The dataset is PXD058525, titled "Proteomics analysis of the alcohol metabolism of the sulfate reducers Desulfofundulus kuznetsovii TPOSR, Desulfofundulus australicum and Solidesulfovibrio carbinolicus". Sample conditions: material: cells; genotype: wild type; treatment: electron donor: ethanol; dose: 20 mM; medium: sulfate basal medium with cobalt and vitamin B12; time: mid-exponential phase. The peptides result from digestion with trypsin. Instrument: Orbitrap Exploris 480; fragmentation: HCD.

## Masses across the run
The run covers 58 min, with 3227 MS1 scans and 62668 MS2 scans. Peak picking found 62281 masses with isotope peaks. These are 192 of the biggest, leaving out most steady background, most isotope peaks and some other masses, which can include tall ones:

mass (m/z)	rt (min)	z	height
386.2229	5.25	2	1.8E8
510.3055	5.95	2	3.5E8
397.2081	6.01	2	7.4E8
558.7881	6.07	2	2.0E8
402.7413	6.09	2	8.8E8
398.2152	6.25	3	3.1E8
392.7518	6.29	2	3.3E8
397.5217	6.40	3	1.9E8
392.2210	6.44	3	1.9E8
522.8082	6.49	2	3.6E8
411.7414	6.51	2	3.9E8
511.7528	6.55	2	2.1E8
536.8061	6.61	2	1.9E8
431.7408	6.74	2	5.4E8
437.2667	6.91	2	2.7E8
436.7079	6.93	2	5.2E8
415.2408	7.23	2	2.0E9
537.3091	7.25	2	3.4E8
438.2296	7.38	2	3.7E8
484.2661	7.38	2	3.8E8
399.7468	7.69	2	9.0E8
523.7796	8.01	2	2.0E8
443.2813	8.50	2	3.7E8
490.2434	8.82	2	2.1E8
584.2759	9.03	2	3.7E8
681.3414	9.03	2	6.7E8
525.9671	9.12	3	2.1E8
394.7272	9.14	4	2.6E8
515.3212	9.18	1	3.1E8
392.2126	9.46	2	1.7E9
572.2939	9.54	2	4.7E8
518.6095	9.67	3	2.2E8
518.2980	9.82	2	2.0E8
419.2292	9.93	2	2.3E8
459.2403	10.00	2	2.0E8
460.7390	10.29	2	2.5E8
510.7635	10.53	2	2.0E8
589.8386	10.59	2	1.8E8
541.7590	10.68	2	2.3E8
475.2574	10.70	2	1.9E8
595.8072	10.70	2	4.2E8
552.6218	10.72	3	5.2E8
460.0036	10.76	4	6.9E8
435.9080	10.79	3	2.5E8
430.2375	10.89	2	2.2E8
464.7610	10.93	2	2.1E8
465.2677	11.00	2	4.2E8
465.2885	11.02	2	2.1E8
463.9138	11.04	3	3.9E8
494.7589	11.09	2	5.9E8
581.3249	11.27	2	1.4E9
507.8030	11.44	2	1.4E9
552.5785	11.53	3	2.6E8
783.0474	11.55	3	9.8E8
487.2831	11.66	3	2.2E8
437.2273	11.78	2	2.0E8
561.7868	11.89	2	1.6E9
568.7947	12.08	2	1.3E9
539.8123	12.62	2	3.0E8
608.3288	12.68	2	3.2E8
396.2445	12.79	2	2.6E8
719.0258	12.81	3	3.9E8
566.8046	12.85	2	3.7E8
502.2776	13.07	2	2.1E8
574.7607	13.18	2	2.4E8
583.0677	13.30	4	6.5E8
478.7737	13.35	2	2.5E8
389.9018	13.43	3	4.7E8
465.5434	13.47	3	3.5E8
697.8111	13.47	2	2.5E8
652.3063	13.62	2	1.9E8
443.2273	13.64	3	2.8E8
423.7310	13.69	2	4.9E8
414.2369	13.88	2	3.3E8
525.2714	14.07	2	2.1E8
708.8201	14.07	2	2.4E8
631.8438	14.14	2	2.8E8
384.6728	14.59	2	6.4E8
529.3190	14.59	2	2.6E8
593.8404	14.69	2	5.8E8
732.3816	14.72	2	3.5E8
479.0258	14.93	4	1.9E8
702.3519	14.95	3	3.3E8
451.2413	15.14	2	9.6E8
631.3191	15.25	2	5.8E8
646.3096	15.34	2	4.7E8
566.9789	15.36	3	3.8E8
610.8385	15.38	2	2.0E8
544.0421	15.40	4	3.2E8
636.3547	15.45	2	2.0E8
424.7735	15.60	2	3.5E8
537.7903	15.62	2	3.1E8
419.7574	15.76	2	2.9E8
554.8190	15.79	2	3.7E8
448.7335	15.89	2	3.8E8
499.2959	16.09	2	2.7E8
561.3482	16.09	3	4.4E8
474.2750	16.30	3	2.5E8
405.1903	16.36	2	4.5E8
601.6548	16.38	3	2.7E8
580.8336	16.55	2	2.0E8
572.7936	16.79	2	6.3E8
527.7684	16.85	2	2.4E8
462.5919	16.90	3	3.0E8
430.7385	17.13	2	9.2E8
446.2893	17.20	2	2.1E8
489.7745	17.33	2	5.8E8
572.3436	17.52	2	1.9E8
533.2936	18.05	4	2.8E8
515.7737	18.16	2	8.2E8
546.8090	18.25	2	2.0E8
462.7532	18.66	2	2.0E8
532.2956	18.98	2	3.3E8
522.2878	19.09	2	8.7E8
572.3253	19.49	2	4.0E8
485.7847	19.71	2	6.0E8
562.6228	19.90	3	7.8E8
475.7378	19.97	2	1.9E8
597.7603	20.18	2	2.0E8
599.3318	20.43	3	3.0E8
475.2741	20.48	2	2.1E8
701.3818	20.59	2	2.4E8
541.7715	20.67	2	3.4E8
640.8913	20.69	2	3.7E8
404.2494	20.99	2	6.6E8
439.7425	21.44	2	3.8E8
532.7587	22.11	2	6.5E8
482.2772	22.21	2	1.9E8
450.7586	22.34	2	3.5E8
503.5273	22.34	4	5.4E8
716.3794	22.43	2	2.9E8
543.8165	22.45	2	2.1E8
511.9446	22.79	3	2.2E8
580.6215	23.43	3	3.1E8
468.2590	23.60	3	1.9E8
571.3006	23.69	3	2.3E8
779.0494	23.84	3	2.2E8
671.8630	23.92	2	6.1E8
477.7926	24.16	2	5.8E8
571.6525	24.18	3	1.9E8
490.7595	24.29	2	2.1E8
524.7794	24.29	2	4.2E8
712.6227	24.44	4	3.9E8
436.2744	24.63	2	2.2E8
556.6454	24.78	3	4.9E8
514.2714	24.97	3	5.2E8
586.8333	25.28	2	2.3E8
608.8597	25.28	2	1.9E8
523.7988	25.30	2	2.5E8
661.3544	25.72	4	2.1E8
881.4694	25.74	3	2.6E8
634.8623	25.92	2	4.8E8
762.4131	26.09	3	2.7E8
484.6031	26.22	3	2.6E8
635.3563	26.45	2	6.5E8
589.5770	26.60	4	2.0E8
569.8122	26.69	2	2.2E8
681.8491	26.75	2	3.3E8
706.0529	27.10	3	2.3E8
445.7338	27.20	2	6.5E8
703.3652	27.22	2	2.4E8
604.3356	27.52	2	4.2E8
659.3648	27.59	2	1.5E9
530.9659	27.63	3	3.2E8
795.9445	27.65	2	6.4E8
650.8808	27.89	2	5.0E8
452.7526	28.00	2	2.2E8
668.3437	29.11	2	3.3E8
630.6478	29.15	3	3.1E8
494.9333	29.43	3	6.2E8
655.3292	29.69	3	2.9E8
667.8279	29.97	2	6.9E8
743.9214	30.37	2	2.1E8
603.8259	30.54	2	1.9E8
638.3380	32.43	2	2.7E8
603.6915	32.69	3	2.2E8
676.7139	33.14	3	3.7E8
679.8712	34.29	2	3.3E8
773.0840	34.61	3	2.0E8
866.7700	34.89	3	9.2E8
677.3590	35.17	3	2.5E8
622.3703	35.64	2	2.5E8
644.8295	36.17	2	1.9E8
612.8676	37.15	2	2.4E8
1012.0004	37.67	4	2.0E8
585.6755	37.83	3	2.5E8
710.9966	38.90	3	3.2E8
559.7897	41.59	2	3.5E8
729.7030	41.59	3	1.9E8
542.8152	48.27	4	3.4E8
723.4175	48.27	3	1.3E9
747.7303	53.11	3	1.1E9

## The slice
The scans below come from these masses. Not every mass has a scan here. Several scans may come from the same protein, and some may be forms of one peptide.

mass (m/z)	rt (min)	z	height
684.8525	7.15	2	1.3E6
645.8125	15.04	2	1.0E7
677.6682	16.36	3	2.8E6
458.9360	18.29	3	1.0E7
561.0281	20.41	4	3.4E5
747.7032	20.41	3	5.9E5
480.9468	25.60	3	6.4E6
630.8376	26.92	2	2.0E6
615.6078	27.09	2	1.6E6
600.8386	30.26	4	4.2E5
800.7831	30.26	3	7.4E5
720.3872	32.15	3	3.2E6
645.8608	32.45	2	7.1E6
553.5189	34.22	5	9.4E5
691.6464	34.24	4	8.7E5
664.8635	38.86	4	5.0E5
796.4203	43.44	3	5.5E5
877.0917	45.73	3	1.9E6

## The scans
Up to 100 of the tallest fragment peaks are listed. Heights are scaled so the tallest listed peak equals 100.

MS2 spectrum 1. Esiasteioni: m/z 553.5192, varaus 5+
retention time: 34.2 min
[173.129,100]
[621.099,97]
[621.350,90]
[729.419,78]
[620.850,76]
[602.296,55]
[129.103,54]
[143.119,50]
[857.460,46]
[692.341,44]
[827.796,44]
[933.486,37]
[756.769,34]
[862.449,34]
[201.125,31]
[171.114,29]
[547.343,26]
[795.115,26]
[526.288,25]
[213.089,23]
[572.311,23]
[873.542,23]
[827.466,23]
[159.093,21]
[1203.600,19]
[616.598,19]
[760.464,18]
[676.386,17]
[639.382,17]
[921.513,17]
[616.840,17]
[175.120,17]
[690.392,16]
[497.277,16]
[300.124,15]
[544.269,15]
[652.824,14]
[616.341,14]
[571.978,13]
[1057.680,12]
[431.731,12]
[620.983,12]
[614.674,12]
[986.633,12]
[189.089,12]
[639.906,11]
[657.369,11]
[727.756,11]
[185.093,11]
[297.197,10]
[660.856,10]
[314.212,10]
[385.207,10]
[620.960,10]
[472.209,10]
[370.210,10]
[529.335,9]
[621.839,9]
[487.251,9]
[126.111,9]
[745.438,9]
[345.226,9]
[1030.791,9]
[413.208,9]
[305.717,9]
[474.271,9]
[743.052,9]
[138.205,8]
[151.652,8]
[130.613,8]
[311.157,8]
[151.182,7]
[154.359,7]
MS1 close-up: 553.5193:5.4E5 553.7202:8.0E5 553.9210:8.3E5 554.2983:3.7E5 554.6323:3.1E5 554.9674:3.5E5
Best match: IGIPDSILLKPAKLTPDEWEIMKR
Certainty: very high
Source protein: Two-component system response regulator (C3Y92_15415, A0A4P6HS41, Solidesulfovibrio carbinolicus)
What each peak is: a2 143.119 | Imm-W 159.093 | b2 171.114 | y1 175.120 | KPA internal 297.197 | PDS internal 300.124 | SIL internal 314.212 | IPDS internal 413.208 | y6++ 431.731 | y7-H2O++ 487.251 | PDSIL internal 526.288 | y4-H2O 529.335 | y4 547.343 | y14+++ 571.978 | y14+++ iso1 572.311 | y9++ 602.296 | y15+++ 614.674 | y10++ 652.824 | y5 676.386 | y18+++ 727.756 | y19+++ 756.769 | y20+++ 795.115 | y21+++ 827.466 | y21+++ iso1 827.796 | y14++ 857.460 | y15++ 921.513 | y9 1203.600
Likely interfering peptide: STVAANLAAGLAM(+15.99)EGLR, 3+, precursor 554.30. Ions: b2 189.089 | y3 345.226 | y4 474.271 | y6 692.341 | y8 862.449 | y9 933.486

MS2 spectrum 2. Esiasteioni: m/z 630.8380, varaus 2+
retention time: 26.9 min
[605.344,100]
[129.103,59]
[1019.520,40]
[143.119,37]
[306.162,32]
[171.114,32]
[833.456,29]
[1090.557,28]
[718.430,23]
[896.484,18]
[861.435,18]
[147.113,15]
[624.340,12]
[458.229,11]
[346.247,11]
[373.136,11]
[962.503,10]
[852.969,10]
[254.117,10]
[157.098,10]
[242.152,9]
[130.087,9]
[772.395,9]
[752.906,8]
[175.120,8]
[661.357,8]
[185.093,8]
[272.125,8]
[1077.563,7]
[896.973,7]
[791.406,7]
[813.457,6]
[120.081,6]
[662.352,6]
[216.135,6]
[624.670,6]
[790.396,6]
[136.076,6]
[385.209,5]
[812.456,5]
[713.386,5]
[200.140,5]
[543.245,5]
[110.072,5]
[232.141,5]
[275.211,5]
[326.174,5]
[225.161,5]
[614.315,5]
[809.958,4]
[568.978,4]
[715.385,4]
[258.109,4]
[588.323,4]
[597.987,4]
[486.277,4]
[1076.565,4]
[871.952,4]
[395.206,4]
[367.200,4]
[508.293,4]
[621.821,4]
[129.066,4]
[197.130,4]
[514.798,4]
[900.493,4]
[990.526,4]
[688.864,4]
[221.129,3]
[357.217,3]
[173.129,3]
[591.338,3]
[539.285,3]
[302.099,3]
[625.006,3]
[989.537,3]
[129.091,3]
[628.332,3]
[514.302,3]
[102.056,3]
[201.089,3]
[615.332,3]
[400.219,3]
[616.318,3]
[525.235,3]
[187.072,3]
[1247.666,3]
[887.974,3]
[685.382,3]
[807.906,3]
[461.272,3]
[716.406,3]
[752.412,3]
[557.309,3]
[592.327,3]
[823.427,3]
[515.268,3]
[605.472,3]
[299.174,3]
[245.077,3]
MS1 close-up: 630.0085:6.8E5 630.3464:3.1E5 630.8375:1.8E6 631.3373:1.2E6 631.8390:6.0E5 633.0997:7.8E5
Best match: GLAGEDIPLYGR
Certainty: very high
Source protein: Two-component system response regulator (C3Y92_15415, A0A4P6HS41, Solidesulfovibrio carbinolicus)
What each peak is: Imm-E 102.056 | AG internal 129.066 | Imm-Y 136.076 | a2 143.119 | b2 171.114 | y1 175.120 | GE internal 187.072 | y2 232.141 | b3 242.152 | ED internal 245.077 | AGE internal 258.109 | b4 299.174 | GED internal 302.099 | DIP internal 326.174 | AGED internal 373.136 | y3 395.206 | y4 508.293 | b6-H2O 525.235 | b6 543.245 | y5-NH3 588.323 | y5 605.344 | y6 718.430 | y7 833.456 | y8 962.503 | y9 1019.520 | y10 1090.557

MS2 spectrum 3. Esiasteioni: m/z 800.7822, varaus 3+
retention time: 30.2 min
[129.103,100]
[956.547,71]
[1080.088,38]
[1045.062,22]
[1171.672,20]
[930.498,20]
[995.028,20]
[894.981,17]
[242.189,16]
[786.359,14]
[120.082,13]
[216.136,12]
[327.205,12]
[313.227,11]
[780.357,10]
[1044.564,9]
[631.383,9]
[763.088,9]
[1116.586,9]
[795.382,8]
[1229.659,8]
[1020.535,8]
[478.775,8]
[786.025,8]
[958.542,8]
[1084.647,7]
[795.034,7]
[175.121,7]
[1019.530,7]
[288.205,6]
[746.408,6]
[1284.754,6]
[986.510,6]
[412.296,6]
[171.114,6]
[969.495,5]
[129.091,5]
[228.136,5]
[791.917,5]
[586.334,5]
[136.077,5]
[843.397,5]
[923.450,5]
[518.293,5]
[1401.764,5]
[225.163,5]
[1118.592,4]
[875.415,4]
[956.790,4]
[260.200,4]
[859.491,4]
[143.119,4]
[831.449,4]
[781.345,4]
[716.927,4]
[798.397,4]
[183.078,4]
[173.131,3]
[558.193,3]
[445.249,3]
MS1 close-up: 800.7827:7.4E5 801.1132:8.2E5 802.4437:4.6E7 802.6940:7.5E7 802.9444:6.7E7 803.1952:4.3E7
Best match: LKAVEAGANDFISKPIDLTELR
Certainty: very high
Source protein: Two-component system response regulator (C3Y92_15415, A0A4P6HS41, Solidesulfovibrio carbinolicus)
What each peak is: Imm-F 120.082 | AV-CO internal 143.119 | AV internal 171.114 | y1 175.121 | SK internal 216.136 | b2-NH3 225.163 | b2 242.189 | y2 288.205 | b3 313.227 | b4 412.296 | y8++ 478.775 | y4 518.293 | y10++ 586.334 | y5 631.383 | y6 746.408 | y21+++ 763.088 | y7 859.491 | y16++ 894.981 | y17++ 930.498 | y8 956.547 | b10 969.495 | y18-NH3++ 986.510 | y18++ 995.028 | y19++ 1044.564 | y19++ iso1 1045.062 | y20++ 1080.088 | y9 1084.647 | b11 1116.586 | y10 1171.672 | b12 1229.659 | y11 1284.754

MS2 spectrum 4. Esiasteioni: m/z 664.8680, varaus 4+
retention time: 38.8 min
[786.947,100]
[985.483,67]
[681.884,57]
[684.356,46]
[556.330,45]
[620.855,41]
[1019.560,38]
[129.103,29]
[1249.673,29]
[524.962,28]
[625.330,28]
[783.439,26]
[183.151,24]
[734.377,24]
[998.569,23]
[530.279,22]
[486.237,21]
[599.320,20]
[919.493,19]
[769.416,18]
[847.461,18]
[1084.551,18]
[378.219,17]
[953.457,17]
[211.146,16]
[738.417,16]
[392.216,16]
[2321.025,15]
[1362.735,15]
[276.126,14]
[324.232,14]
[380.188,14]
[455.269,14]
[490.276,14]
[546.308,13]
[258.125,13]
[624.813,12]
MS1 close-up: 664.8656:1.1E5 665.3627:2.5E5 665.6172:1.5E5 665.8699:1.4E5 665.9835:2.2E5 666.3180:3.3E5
Best match: IREMPGVSDVPIIMVTALTSKQDR
Certainty: high
Source protein: Two-component system response regulator (C3Y92_15415, A0A4P6HS41, Solidesulfovibrio carbinolicus)
What each peak is: PI-CO internal 183.151 | PI internal 211.146 | PII internal 324.232 | b7++ 392.216 | PIIM internal 455.269 | y14+++ 524.962 | b4 530.279 | y4 546.308 | y11++ 625.330 | y12++ 681.884 | b6 684.356 | y6 734.377 | y13++ 738.417 | y14++ 786.947 | y7 847.461 | b9 985.483 | y9 1019.560 | b10 1084.551 | y11 1249.673 | y12 1362.735

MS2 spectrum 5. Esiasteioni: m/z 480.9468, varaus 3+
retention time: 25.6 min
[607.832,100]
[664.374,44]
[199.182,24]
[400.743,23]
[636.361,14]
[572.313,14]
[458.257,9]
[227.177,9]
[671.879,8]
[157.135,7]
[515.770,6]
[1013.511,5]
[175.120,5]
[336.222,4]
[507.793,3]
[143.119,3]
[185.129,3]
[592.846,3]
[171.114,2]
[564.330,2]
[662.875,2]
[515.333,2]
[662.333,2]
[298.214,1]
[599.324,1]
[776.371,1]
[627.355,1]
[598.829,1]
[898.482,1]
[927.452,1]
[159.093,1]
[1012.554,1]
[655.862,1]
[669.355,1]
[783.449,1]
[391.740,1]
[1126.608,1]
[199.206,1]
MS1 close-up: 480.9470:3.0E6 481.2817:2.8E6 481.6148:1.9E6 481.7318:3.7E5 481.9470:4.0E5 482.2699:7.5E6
Best match: ILAIDDERINLR
Certainty: very high
Source protein: Two-component system response regulator (C3Y92_15415, A0A4P6HS41, Solidesulfovibrio carbinolicus)
What each peak is: LA-CO internal 157.135 | y1 175.120 | LA internal 185.129 | a2 199.182 | b2 227.177 | b3 298.214 | y5++ 336.222 | y6-H2O++ 391.740 | y6++ 400.743 | y7++ 458.257 | y4 515.333 | y8++ 515.770 | y9++ 572.313 | y10-H2O++ 598.829 | y10-NH3++ 599.324 | y10++ 607.832 | y11-NH3++ 655.862 | y11++ 664.374 | y6-NH3 783.449 | y7-NH3 898.482 | y8-NH3 1013.511

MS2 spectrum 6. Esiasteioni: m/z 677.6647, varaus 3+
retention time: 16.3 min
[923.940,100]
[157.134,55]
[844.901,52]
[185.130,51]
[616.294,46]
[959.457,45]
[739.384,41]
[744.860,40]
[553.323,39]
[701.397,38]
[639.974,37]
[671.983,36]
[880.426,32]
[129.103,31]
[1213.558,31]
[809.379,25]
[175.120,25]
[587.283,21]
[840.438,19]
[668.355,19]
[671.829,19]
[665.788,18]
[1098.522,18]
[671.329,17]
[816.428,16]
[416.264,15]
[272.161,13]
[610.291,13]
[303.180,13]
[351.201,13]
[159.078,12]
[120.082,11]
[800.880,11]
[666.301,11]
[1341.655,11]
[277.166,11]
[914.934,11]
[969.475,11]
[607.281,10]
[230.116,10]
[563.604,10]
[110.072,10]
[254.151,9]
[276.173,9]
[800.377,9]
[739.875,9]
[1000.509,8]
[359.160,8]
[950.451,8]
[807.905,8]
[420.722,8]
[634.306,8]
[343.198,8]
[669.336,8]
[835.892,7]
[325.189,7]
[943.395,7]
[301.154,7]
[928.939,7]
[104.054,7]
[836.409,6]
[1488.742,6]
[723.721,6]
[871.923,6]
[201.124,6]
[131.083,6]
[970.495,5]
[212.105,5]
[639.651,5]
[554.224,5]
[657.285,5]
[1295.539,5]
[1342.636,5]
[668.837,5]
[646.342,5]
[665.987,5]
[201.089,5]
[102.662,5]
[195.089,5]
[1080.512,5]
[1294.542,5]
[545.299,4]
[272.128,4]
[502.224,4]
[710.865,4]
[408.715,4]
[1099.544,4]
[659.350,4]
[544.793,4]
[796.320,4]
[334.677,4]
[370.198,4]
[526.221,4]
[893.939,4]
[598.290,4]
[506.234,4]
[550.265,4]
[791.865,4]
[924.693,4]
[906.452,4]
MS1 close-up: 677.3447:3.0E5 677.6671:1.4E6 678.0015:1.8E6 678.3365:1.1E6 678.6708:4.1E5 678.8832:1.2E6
Best match: LASAAEFKDEETADHIQR
Certainty: high
Source protein: Two-component system response regulator (C3Y92_15415, A0A4P6HS41, Solidesulfovibrio carbinolicus)
What each peak is: Imm-H 110.072 | Imm-F 120.082 | AS-CO internal 131.083 | a2 157.134 | AS internal 159.078 | y1 175.120 | b2 185.130 | AE internal 201.089 | ASA-H2O internal 212.105 | ASA internal 230.116 | b3-H2O 254.151 | b3 272.161 | FK internal 276.173 | y4++ 277.166 | ASAA internal 301.154 | y2 303.180 | b4-H2O 325.189 | y5++ 334.677 | b4 343.198 | SAAE internal 359.160 | y6++ 370.198 | y3 416.264 | y7++ 420.722 | y4 553.323 | b11-H2O++ 587.283 | y10++ 607.281 | y16+++ 616.294 | y17+++ 639.974 | y5 668.355 | y11++ 671.329 | y11++ iso1 671.829 | precursor-NH3+++ 671.983 | y6 739.384 | y12++ 744.860 | y13-H2O++ 800.377 | y13-NH3++ 800.880 | y13++ 809.379 | y14-H2O++ 835.892 | y7 840.438 | y14++ 844.901 | y15-NH3++ 871.923 | y15++ 880.426 | y16-H2O++ 914.934 | y16++ 923.940 | b17++ 928.939 | y17-H2O++ 950.451 | y17++ 959.457 | y8 969.475 | y9-H2O 1080.512 | y9 1098.522 | y10 1213.558 | y11 1341.655 | y12 1488.742

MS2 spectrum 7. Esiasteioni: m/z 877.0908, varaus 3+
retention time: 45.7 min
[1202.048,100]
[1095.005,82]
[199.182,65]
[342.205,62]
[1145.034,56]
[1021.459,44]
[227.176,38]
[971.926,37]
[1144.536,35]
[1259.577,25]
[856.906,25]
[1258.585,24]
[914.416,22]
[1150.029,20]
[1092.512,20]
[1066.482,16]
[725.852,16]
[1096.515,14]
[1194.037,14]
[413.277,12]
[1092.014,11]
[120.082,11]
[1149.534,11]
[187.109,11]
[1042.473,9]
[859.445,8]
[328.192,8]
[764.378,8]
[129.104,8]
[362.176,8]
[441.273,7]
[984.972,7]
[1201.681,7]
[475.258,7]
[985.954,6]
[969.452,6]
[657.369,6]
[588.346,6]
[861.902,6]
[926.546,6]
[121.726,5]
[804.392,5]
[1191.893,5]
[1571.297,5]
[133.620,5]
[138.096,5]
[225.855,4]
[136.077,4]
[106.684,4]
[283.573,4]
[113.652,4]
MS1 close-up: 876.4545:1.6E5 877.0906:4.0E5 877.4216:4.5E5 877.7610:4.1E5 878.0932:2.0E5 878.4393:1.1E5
Best match: ILDVFVDDFDRVEGIQREFDDS
Certainty: high
Source protein: Two-component system response regulator (C3Y92_15415, A0A4P6HS41, Solidesulfovibrio carbinolicus)
What each peak is: Imm-F 120.082 | a2 199.182 | b2 227.176 | b3 342.205 | DVF internal 362.176 | a4 413.277 | b4 441.273 | LDVF internal 475.258 | b5 588.346 | y12++ 725.852 | y14++ 856.906 | y15++ 914.416 | y16++ 971.926 | y17++ 1021.459 | y9 1066.482 | y18++ 1095.005 | y19++ 1144.536 | y19++ iso1 1145.034 | y20++ 1202.048 | y21++ 1258.585

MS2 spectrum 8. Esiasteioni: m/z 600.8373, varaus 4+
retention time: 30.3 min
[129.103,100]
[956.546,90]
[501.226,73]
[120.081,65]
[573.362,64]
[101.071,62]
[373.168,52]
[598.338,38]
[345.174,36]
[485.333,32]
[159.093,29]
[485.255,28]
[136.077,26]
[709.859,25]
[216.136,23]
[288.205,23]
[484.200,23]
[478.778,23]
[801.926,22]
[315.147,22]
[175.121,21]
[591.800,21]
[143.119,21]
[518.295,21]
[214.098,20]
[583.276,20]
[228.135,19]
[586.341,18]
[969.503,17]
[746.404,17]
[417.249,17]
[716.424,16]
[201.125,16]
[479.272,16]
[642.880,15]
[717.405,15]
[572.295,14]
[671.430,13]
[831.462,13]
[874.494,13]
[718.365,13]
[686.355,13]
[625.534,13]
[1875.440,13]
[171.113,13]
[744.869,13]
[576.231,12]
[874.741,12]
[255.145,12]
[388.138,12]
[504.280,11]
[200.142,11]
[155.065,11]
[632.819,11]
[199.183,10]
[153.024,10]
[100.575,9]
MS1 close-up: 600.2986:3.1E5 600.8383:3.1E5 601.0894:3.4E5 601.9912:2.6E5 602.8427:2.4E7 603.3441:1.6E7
The same neutral mass as scan 3, at another charge and at about the same time. The peaks in common include scan 3's b10, y1, y2, y4, y6, y8, y8++ and y10++.
Best match: LKAVEAGANDFISKPIDLTELR
Certainty: high
Source protein: Two-component system response regulator (C3Y92_15415, A0A4P6HS41, Solidesulfovibrio carbinolicus)
What each peak is: Imm-F 120.081 | y1 175.121 | y2 288.205 | y3 417.249 | y8++ 478.778 | b10++ 485.255 | y4 518.295 | y10++ 586.341 | y11++ 642.880 | y12++ 716.424 | y6 746.404 | y8 956.546 | b10 969.503

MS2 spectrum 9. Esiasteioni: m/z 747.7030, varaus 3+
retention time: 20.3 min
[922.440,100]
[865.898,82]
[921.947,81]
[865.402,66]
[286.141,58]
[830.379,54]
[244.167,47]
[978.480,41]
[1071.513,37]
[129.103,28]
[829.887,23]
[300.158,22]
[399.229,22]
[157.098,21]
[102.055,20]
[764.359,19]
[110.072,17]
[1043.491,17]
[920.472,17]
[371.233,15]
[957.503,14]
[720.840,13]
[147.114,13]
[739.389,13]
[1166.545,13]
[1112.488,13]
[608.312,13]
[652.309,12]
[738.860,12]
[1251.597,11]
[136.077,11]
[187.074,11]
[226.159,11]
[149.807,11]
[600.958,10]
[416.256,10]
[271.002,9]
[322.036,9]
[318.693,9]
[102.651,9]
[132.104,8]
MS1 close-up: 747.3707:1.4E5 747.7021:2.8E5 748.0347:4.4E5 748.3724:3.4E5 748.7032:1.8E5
Best match: VGEIIAMSHHEKWDGSGYPK
Certainty: very high
Source protein: Two-component system response regulator (C3Y92_15415, A0A4P6HS41, Solidesulfovibrio carbinolicus)
What each peak is: Imm-E 102.055 | Imm-H 110.072 | a2 129.103 | Imm-Y 136.077 | y1 147.114 | b2 157.098 | GE internal 187.074 | y2-H2O 226.159 | y2 244.167 | b3 286.141 | GEI internal 300.158 | a4 371.233 | b4 399.229 | y6 608.312 | y11++ 652.309 | y12++ 720.840 | y13++ 764.359 | y14++ 829.887 | y15++ 865.402 | y15++ iso1 865.898 | b9-H2O 920.472 | y16++ 921.947 | y16++ iso1 922.440 | y17++ 978.480 | y19++ 1071.513 | y10 1166.545

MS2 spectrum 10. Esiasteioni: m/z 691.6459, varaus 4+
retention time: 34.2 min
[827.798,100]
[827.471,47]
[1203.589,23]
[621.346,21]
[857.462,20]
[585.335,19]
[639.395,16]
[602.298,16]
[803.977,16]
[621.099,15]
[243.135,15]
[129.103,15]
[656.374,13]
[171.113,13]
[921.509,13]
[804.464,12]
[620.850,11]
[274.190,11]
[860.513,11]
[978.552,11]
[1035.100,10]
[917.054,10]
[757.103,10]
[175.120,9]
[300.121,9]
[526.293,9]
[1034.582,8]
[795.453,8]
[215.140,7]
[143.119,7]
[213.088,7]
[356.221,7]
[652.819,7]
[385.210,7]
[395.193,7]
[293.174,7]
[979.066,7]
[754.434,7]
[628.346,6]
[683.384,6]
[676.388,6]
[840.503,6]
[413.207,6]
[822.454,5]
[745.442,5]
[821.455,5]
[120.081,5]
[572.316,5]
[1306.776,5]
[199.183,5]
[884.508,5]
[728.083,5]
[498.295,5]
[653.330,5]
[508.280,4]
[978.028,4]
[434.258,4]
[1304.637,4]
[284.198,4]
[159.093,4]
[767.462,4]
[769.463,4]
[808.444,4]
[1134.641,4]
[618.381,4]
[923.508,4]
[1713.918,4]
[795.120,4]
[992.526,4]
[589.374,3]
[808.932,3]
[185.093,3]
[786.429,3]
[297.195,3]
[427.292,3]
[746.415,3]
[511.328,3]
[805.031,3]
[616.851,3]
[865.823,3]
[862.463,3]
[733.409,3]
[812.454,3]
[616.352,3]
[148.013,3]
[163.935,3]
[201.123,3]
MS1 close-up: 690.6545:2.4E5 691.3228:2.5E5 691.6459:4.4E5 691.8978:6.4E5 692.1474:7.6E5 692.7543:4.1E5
The same neutral mass as scan 1, in a different charge state and at about the same time. The peaks in common include that scan's y5, y9, y9++, y10++, y14++, y15++, y20+++ and y21+++.
Best match: IGIPDSILLKPAKLTPDEWEIMKR
Certainty: very high
Source protein: Two-component system response regulator (C3Y92_15415, A0A4P6HS41, Solidesulfovibrio carbinolicus)
What each peak is: a2 143.119 | Imm-W 159.093 | b2 171.113 | y1 175.120 | b3 284.198 | KPA internal 297.195 | PDS internal 300.121 | IPDS internal 413.207 | SILL internal 427.292 | y3 434.258 | PAKLT internal 511.328 | PDSIL internal 526.293 | y9++ 602.298 | y21++++ 620.850 | y21++++ iso1 621.099 | y21++++ iso2 621.346 | y10++ 652.819 | y5 676.388 | y20+++ 795.120 | y20+++ iso1 795.453 | y13++ 808.932 | y21+++ 827.471 | y14++ 857.462 | y6 862.463 | y15++ 921.509 | y16++ 978.028 | y17++ 1034.582 | y19++ 1134.641 | y9 1203.589 | y10 1304.637 | y14 1713.918

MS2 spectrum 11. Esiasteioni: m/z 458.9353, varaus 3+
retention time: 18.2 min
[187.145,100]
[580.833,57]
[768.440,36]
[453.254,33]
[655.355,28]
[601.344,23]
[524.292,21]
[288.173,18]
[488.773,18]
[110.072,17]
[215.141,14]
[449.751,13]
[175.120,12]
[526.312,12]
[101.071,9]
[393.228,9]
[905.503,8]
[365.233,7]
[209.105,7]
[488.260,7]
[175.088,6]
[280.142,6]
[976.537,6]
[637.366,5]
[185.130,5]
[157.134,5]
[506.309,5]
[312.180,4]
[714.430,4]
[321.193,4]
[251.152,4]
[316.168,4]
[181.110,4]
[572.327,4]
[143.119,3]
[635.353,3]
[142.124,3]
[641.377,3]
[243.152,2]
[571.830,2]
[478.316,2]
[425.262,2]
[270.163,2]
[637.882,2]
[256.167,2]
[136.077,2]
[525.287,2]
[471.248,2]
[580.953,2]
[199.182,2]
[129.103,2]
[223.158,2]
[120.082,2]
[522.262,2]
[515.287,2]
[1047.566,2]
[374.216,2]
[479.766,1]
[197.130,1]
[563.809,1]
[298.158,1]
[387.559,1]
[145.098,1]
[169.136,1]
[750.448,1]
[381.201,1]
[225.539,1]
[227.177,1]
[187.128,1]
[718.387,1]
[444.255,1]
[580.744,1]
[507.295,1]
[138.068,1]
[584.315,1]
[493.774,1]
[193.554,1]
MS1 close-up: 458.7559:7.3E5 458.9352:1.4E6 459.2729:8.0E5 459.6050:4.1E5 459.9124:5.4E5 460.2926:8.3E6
Best match: TILAAHLETIHR
Certainty: very high
Source protein: Two-component system response regulator (C3Y92_15415, A0A4P6HS41, Solidesulfovibrio carbinolicus)
What each peak is: Imm-H 110.072 | LA-CO internal 157.134 | y1 175.120 | AH-CO internal 181.110 | LA internal 185.130 | a2 187.145 | b2-H2O 197.130 | IL-CO internal 199.182 | AH internal 209.105 | b2 215.141 | HL-CO internal 223.158 | IL internal 227.177 | HL internal 251.152 | LAA internal 256.167 | AAH internal 280.142 | y2 312.180 | y10+++ 387.559 | LAAH internal 393.228 | y3 425.262 | y7++ 453.254 | y8-H2O++ 479.766 | y8++ 488.773 | y9-H2O++ 515.287 | y9++ 524.292 | y4 526.312 | y10-H2O++ 571.830 | y10++ 580.833 | y5 655.355 | y6 768.440 | y7 905.503 | y8 976.537 | y9 1047.566

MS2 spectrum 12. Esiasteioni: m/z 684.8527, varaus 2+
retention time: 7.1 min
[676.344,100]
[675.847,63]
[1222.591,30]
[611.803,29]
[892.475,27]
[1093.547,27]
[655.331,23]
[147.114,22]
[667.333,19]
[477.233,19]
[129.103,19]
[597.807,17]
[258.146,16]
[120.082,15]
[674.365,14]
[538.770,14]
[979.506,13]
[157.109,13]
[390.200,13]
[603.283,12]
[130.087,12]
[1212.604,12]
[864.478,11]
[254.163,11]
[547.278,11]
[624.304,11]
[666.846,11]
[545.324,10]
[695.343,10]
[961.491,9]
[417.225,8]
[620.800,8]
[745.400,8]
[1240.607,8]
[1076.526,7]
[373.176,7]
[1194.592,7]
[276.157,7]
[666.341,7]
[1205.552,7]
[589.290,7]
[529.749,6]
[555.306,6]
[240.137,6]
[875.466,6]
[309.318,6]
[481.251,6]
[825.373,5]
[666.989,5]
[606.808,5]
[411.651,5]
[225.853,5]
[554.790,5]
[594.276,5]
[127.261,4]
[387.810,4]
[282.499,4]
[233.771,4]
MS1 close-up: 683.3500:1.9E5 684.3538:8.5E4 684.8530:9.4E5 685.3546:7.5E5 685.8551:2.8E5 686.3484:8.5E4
Best match: RPYKEAFSNEK
Certainty: very high
Source protein: Two-component system response regulator (C3Y92_15415, A0A4P6HS41, Solidesulfovibrio carbinolicus)
What each peak is: Imm-F 120.082 | y1-H2O 129.103 | y1-NH3 130.087 | y1 147.114 | b2 254.163 | y2-H2O 258.146 | y2 276.157 | y3-NH3 373.176 | y3 390.200 | b3 417.225 | y4 477.233 | b8-H2O++ 481.251 | b9-NH3++ 538.770 | b4 545.324 | b9++ 547.278 | b10-NH3++ 603.283 | y10++ 606.808 | b10++ 611.803 | y5 624.304 | b5 674.365 | precursor-H2O++ 675.847 | precursor-NH3++ 676.344 | y6 695.343 | b6 745.400 | a7 864.478 | b7 892.475 | b8-H2O 961.491 | b8 979.506 | b9-NH3 1076.526 | b9 1093.547 | y10-H2O 1194.592 | b10-NH3 1205.552 | y10 1212.604 | b10 1222.591

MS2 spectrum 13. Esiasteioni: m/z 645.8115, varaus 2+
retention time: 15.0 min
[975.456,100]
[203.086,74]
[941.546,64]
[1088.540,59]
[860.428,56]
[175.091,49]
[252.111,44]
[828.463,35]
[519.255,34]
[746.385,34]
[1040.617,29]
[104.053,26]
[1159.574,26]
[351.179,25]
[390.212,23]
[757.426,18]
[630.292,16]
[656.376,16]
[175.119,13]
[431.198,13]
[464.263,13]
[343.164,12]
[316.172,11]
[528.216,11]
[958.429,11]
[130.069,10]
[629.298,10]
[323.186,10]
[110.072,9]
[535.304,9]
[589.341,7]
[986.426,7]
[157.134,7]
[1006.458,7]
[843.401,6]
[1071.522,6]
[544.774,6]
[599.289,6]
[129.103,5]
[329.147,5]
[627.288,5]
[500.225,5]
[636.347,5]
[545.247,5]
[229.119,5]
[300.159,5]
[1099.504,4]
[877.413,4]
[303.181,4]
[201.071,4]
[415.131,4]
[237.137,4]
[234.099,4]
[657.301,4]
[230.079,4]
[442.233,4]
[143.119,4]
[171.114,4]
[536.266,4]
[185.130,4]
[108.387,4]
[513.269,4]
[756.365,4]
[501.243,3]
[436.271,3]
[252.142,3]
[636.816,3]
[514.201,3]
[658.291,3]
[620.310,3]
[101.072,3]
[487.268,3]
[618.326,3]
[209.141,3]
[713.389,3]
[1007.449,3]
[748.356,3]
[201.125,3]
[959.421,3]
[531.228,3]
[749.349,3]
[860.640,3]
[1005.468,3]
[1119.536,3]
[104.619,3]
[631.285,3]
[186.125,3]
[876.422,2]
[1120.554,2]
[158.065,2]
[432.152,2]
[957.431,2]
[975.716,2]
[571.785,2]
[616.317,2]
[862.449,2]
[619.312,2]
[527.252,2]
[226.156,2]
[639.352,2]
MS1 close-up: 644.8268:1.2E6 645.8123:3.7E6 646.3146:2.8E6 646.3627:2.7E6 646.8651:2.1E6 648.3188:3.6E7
Best match: MALDNVQESQR
Certainty: very high
Source protein: Two-component system response regulator (C3Y92_15415, A0A4P6HS41, Solidesulfovibrio carbinolicus)
What each peak is: Imm-Q 101.072 | Imm-M 104.053 | AL-CO internal 157.134 | a2 175.091 | y1 175.119 | AL internal 185.130 | LD-CO internal 201.125 | b2 203.086 | LD internal 229.119 | DN internal 230.079 | ALD internal 300.159 | y2 303.181 | b3 316.172 | DNV internal 329.147 | LDN internal 343.164 | y3 390.212 | b4 431.198 | LDNV internal 442.233 | y4-H2O 501.243 | y4 519.255 | b5-NH3 528.216 | y9-NH3++ 536.266 | y9++ 544.774 | b5 545.247 | y10-NH3++ 571.785 | b6-NH3 627.288 | y5-H2O 629.298 | y5-NH3 630.292 | y6 746.385 | y7-NH3 843.401 | y7 860.428 | y8-NH3 958.429 | y8 975.456 | y9-NH3 1071.522 | y9 1088.540 | y10 1159.574
Likely interfering peptide: GGHVLATPAEAIR, 2+, precursor 646.36. Ions: b3 252.111 | b4 351.179 | b5 464.263 | b6 535.304 | b7 636.347 | y6 656.376 | y7 757.426 | y8 828.463 | y9 941.546 | y10 1040.617

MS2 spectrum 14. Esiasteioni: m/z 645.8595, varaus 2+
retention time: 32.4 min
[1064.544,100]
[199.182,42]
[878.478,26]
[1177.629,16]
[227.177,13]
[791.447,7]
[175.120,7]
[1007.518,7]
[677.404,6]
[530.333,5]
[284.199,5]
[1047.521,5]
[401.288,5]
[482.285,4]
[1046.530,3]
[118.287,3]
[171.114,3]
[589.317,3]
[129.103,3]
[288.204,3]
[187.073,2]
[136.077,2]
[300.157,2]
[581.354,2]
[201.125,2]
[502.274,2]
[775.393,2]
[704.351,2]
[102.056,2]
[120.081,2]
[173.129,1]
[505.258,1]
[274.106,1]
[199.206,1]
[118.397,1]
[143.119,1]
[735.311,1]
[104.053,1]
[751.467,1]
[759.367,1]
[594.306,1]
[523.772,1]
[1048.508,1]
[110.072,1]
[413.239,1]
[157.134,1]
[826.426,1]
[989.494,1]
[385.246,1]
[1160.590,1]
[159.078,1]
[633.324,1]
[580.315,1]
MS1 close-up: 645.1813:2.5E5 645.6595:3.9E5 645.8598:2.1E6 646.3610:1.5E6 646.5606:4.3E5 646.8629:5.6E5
Best match: ILGESNFELLR
Certainty: very high
Source protein: Two-component system response regulator (C3Y92_15415, A0A4P6HS41, Solidesulfovibrio carbinolicus)
What each peak is: Imm-E 102.056 | Imm-F 120.081 | LG-CO internal 143.119 | GE-CO internal 159.078 | LG internal 171.114 | y1 175.120 | GE internal 187.073 | a2 199.182 | b2 227.177 | GES internal 274.106 | b3 284.199 | y2 288.204 | LGE internal 300.157 | a4 385.246 | y3 401.288 | b4 413.239 | y9-H2O++ 523.772 | y4 530.333 | y10-H2O++ 580.315 | y10++ 589.317 | y5 677.404 | y6 791.447 | y7 878.478 | y8 1007.518 | y9-H2O 1046.530 | y9-NH3 1047.521 | y9 1064.544 | y10 1177.629

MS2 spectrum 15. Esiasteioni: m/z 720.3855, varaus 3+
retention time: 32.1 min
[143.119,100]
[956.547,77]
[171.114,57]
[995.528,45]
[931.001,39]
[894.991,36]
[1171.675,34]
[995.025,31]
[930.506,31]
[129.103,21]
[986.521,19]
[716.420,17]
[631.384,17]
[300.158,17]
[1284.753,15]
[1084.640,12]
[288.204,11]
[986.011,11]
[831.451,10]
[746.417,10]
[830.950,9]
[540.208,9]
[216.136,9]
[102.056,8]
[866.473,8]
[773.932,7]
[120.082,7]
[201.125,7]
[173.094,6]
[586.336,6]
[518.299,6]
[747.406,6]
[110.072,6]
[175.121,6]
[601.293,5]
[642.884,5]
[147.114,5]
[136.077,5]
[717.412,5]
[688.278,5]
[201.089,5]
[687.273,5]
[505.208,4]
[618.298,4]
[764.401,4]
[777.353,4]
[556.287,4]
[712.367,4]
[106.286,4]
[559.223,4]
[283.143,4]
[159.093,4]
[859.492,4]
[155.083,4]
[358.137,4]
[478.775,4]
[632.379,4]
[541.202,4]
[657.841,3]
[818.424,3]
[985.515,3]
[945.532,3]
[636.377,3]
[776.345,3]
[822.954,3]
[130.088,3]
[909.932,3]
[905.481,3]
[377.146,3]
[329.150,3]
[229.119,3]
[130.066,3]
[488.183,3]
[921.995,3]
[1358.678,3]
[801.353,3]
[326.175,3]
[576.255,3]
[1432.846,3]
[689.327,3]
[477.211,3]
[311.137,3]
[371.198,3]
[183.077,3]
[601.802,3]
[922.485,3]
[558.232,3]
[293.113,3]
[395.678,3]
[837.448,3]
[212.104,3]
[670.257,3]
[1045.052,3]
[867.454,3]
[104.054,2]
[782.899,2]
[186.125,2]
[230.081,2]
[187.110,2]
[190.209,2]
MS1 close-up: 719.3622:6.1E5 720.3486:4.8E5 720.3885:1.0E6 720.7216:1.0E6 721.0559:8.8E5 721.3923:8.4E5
Relative to scan 8, this peptide measures about 241.19 Da lighter. Recurring here: scan 8's y2, y4, y6, y8, y8++, y10++, y11++ and y12++.
Best match: AVEAGANDFISKPIDLTELR
Certainty: very high
Source protein: Two-component system response regulator (C3Y92_15415, A0A4P6HS41, Solidesulfovibrio carbinolicus)
What each peak is: Imm-E 102.056 | Imm-F 120.082 | a2 143.119 | b2 171.114 | EA-CO internal 173.094 | y1 175.121 | EA-H2O internal 183.077 | EA internal 201.089 | IS internal 201.125 | SK internal 216.136 | VE internal 229.119 | ND internal 230.081 | y2 288.204 | b3 300.158 | PID internal 326.175 | EAGA internal 329.150 | GAND internal 358.137 | b4 371.198 | NDF internal 377.146 | y8++ 478.775 | y4 518.299 | y10++ 586.336 | y5 631.384 | y11++ 642.884 | y12++ 716.420 | y6 746.417 | y13++ 773.932 | y14++ 830.950 | y14++ iso1 831.451 | y7 859.492 | y15++ 866.473 | y16++ 894.991 | y17-NH3++ 921.995 | y17++ 930.506 | y17++ iso1 931.001 | y8 956.547 | y18-H2O++ 986.011 | y18-NH3++ 986.521 | y18++ 995.025 | y18++ iso1 995.528 | y9 1084.640 | y10 1171.675 | y11 1284.753

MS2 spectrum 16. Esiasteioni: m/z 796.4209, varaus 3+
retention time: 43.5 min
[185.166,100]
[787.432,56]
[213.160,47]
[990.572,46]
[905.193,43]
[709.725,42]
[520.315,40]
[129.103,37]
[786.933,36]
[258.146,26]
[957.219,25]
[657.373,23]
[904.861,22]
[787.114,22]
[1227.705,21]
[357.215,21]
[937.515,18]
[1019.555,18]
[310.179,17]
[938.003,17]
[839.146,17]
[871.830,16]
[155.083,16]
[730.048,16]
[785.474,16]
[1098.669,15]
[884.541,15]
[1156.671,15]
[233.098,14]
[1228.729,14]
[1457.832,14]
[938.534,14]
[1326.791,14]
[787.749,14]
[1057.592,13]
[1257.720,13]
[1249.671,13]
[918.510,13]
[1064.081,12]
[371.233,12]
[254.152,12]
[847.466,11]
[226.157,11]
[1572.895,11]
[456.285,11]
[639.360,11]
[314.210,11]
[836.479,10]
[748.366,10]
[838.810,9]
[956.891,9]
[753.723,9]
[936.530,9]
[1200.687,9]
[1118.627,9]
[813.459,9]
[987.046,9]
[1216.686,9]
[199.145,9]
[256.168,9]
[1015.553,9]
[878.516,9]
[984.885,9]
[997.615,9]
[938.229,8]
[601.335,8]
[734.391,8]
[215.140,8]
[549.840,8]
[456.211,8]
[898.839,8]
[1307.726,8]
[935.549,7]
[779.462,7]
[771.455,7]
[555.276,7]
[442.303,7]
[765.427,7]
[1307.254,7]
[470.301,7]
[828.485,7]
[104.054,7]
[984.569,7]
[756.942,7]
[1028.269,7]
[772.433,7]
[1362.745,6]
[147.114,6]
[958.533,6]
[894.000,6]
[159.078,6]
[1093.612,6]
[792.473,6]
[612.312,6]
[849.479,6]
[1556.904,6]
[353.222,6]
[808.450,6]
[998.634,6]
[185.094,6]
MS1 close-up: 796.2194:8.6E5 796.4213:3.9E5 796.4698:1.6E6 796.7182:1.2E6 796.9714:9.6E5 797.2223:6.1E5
Against scan 4, this peptide measures about 269.20 Da lighter. Shared peaks include that scan's y6, y7, y9, y11, y12 and y14++.
Best match: EMPGVSDVPIIMVTALTSKQDR
Certainty: very high
Source protein: Two-component system response regulator (C3Y92_15415, A0A4P6HS41, Solidesulfovibrio carbinolicus)
What each peak is: Imm-M 104.054 | a2 233.098 | y20+++ 709.725 | y6 734.391 | y14++ 786.933 | y14++ iso1 787.432 | y15++ 836.479 | y7 847.466 | y16++ 894.000 | y8 918.510 | y17++ 937.515 | y18++ 987.046 | y19++ 1015.553 | y9 1019.555 | y20++ 1064.081 | y10 1118.627 | y11 1249.671 | y12 1362.745 | y13-H2O 1457.832 | y14 1572.895

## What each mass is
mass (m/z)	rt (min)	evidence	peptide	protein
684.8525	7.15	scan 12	RPYKEAFSNEK	Two-component system response regulator (A0A4P6HS41)
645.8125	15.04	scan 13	MALDNVQESQR	Two-component system response regulator (A0A4P6HS41)
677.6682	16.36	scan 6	LASAAEFKDEETADHIQR	Two-component system response regulator (A0A4P6HS41)
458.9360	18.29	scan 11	TILAAHLETIHR	Two-component system response regulator (A0A4P6HS41)
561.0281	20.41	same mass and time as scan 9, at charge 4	VGEIIAMSHHEKWDGSGYPK	Two-component system response regulator (A0A4P6HS41)
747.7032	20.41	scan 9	VGEIIAMSHHEKWDGSGYPK	Two-component system response regulator (A0A4P6HS41)
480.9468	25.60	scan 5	ILAIDDERINLR	Two-component system response regulator (A0A4P6HS41)
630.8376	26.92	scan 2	GLAGEDIPLYGR	Two-component system response regulator (A0A4P6HS41)
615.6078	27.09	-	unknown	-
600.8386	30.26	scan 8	LKAVEAGANDFISKPIDLTELR	Two-component system response regulator (A0A4P6HS41)
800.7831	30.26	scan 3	LKAVEAGANDFISKPIDLTELR	Two-component system response regulator (A0A4P6HS41)
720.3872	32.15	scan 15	AVEAGANDFISKPIDLTELR	Two-component system response regulator (A0A4P6HS41)
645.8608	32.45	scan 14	ILGESNFELLR	Two-component system response regulator (A0A4P6HS41)
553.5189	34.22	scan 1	IGIPDSILLKPAKLTPDEWEIMKR	Two-component system response regulator (A0A4P6HS41)
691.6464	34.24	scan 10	IGIPDSILLKPAKLTPDEWEIMKR	Two-component system response regulator (A0A4P6HS41)
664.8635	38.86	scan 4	IREMPGVSDVPIIMVTALTSKQDR	Two-component system response regulator (A0A4P6HS41)
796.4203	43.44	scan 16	EMPGVSDVPIIMVTALTSKQDR	Two-component system response regulator (A0A4P6HS41)
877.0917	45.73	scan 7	ILDVFVDDFDRVEGIQREFDDS	Two-component system response regulator (A0A4P6HS41)

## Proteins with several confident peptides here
- Scans 1, 2, 3, 4, 5, 6, 7, 8, 9, 10, 11, 12, 13, 14, 15 and 16: 14 peptides of Two-component system response regulator (C3Y92_15415, A0A4P6HS41, Solidesulfovibrio carbinolicus). These scans cover residues 7-18, 69-114, 150-190, 224-247, 255-297, 312-322 and 339-360 of its 360 residues.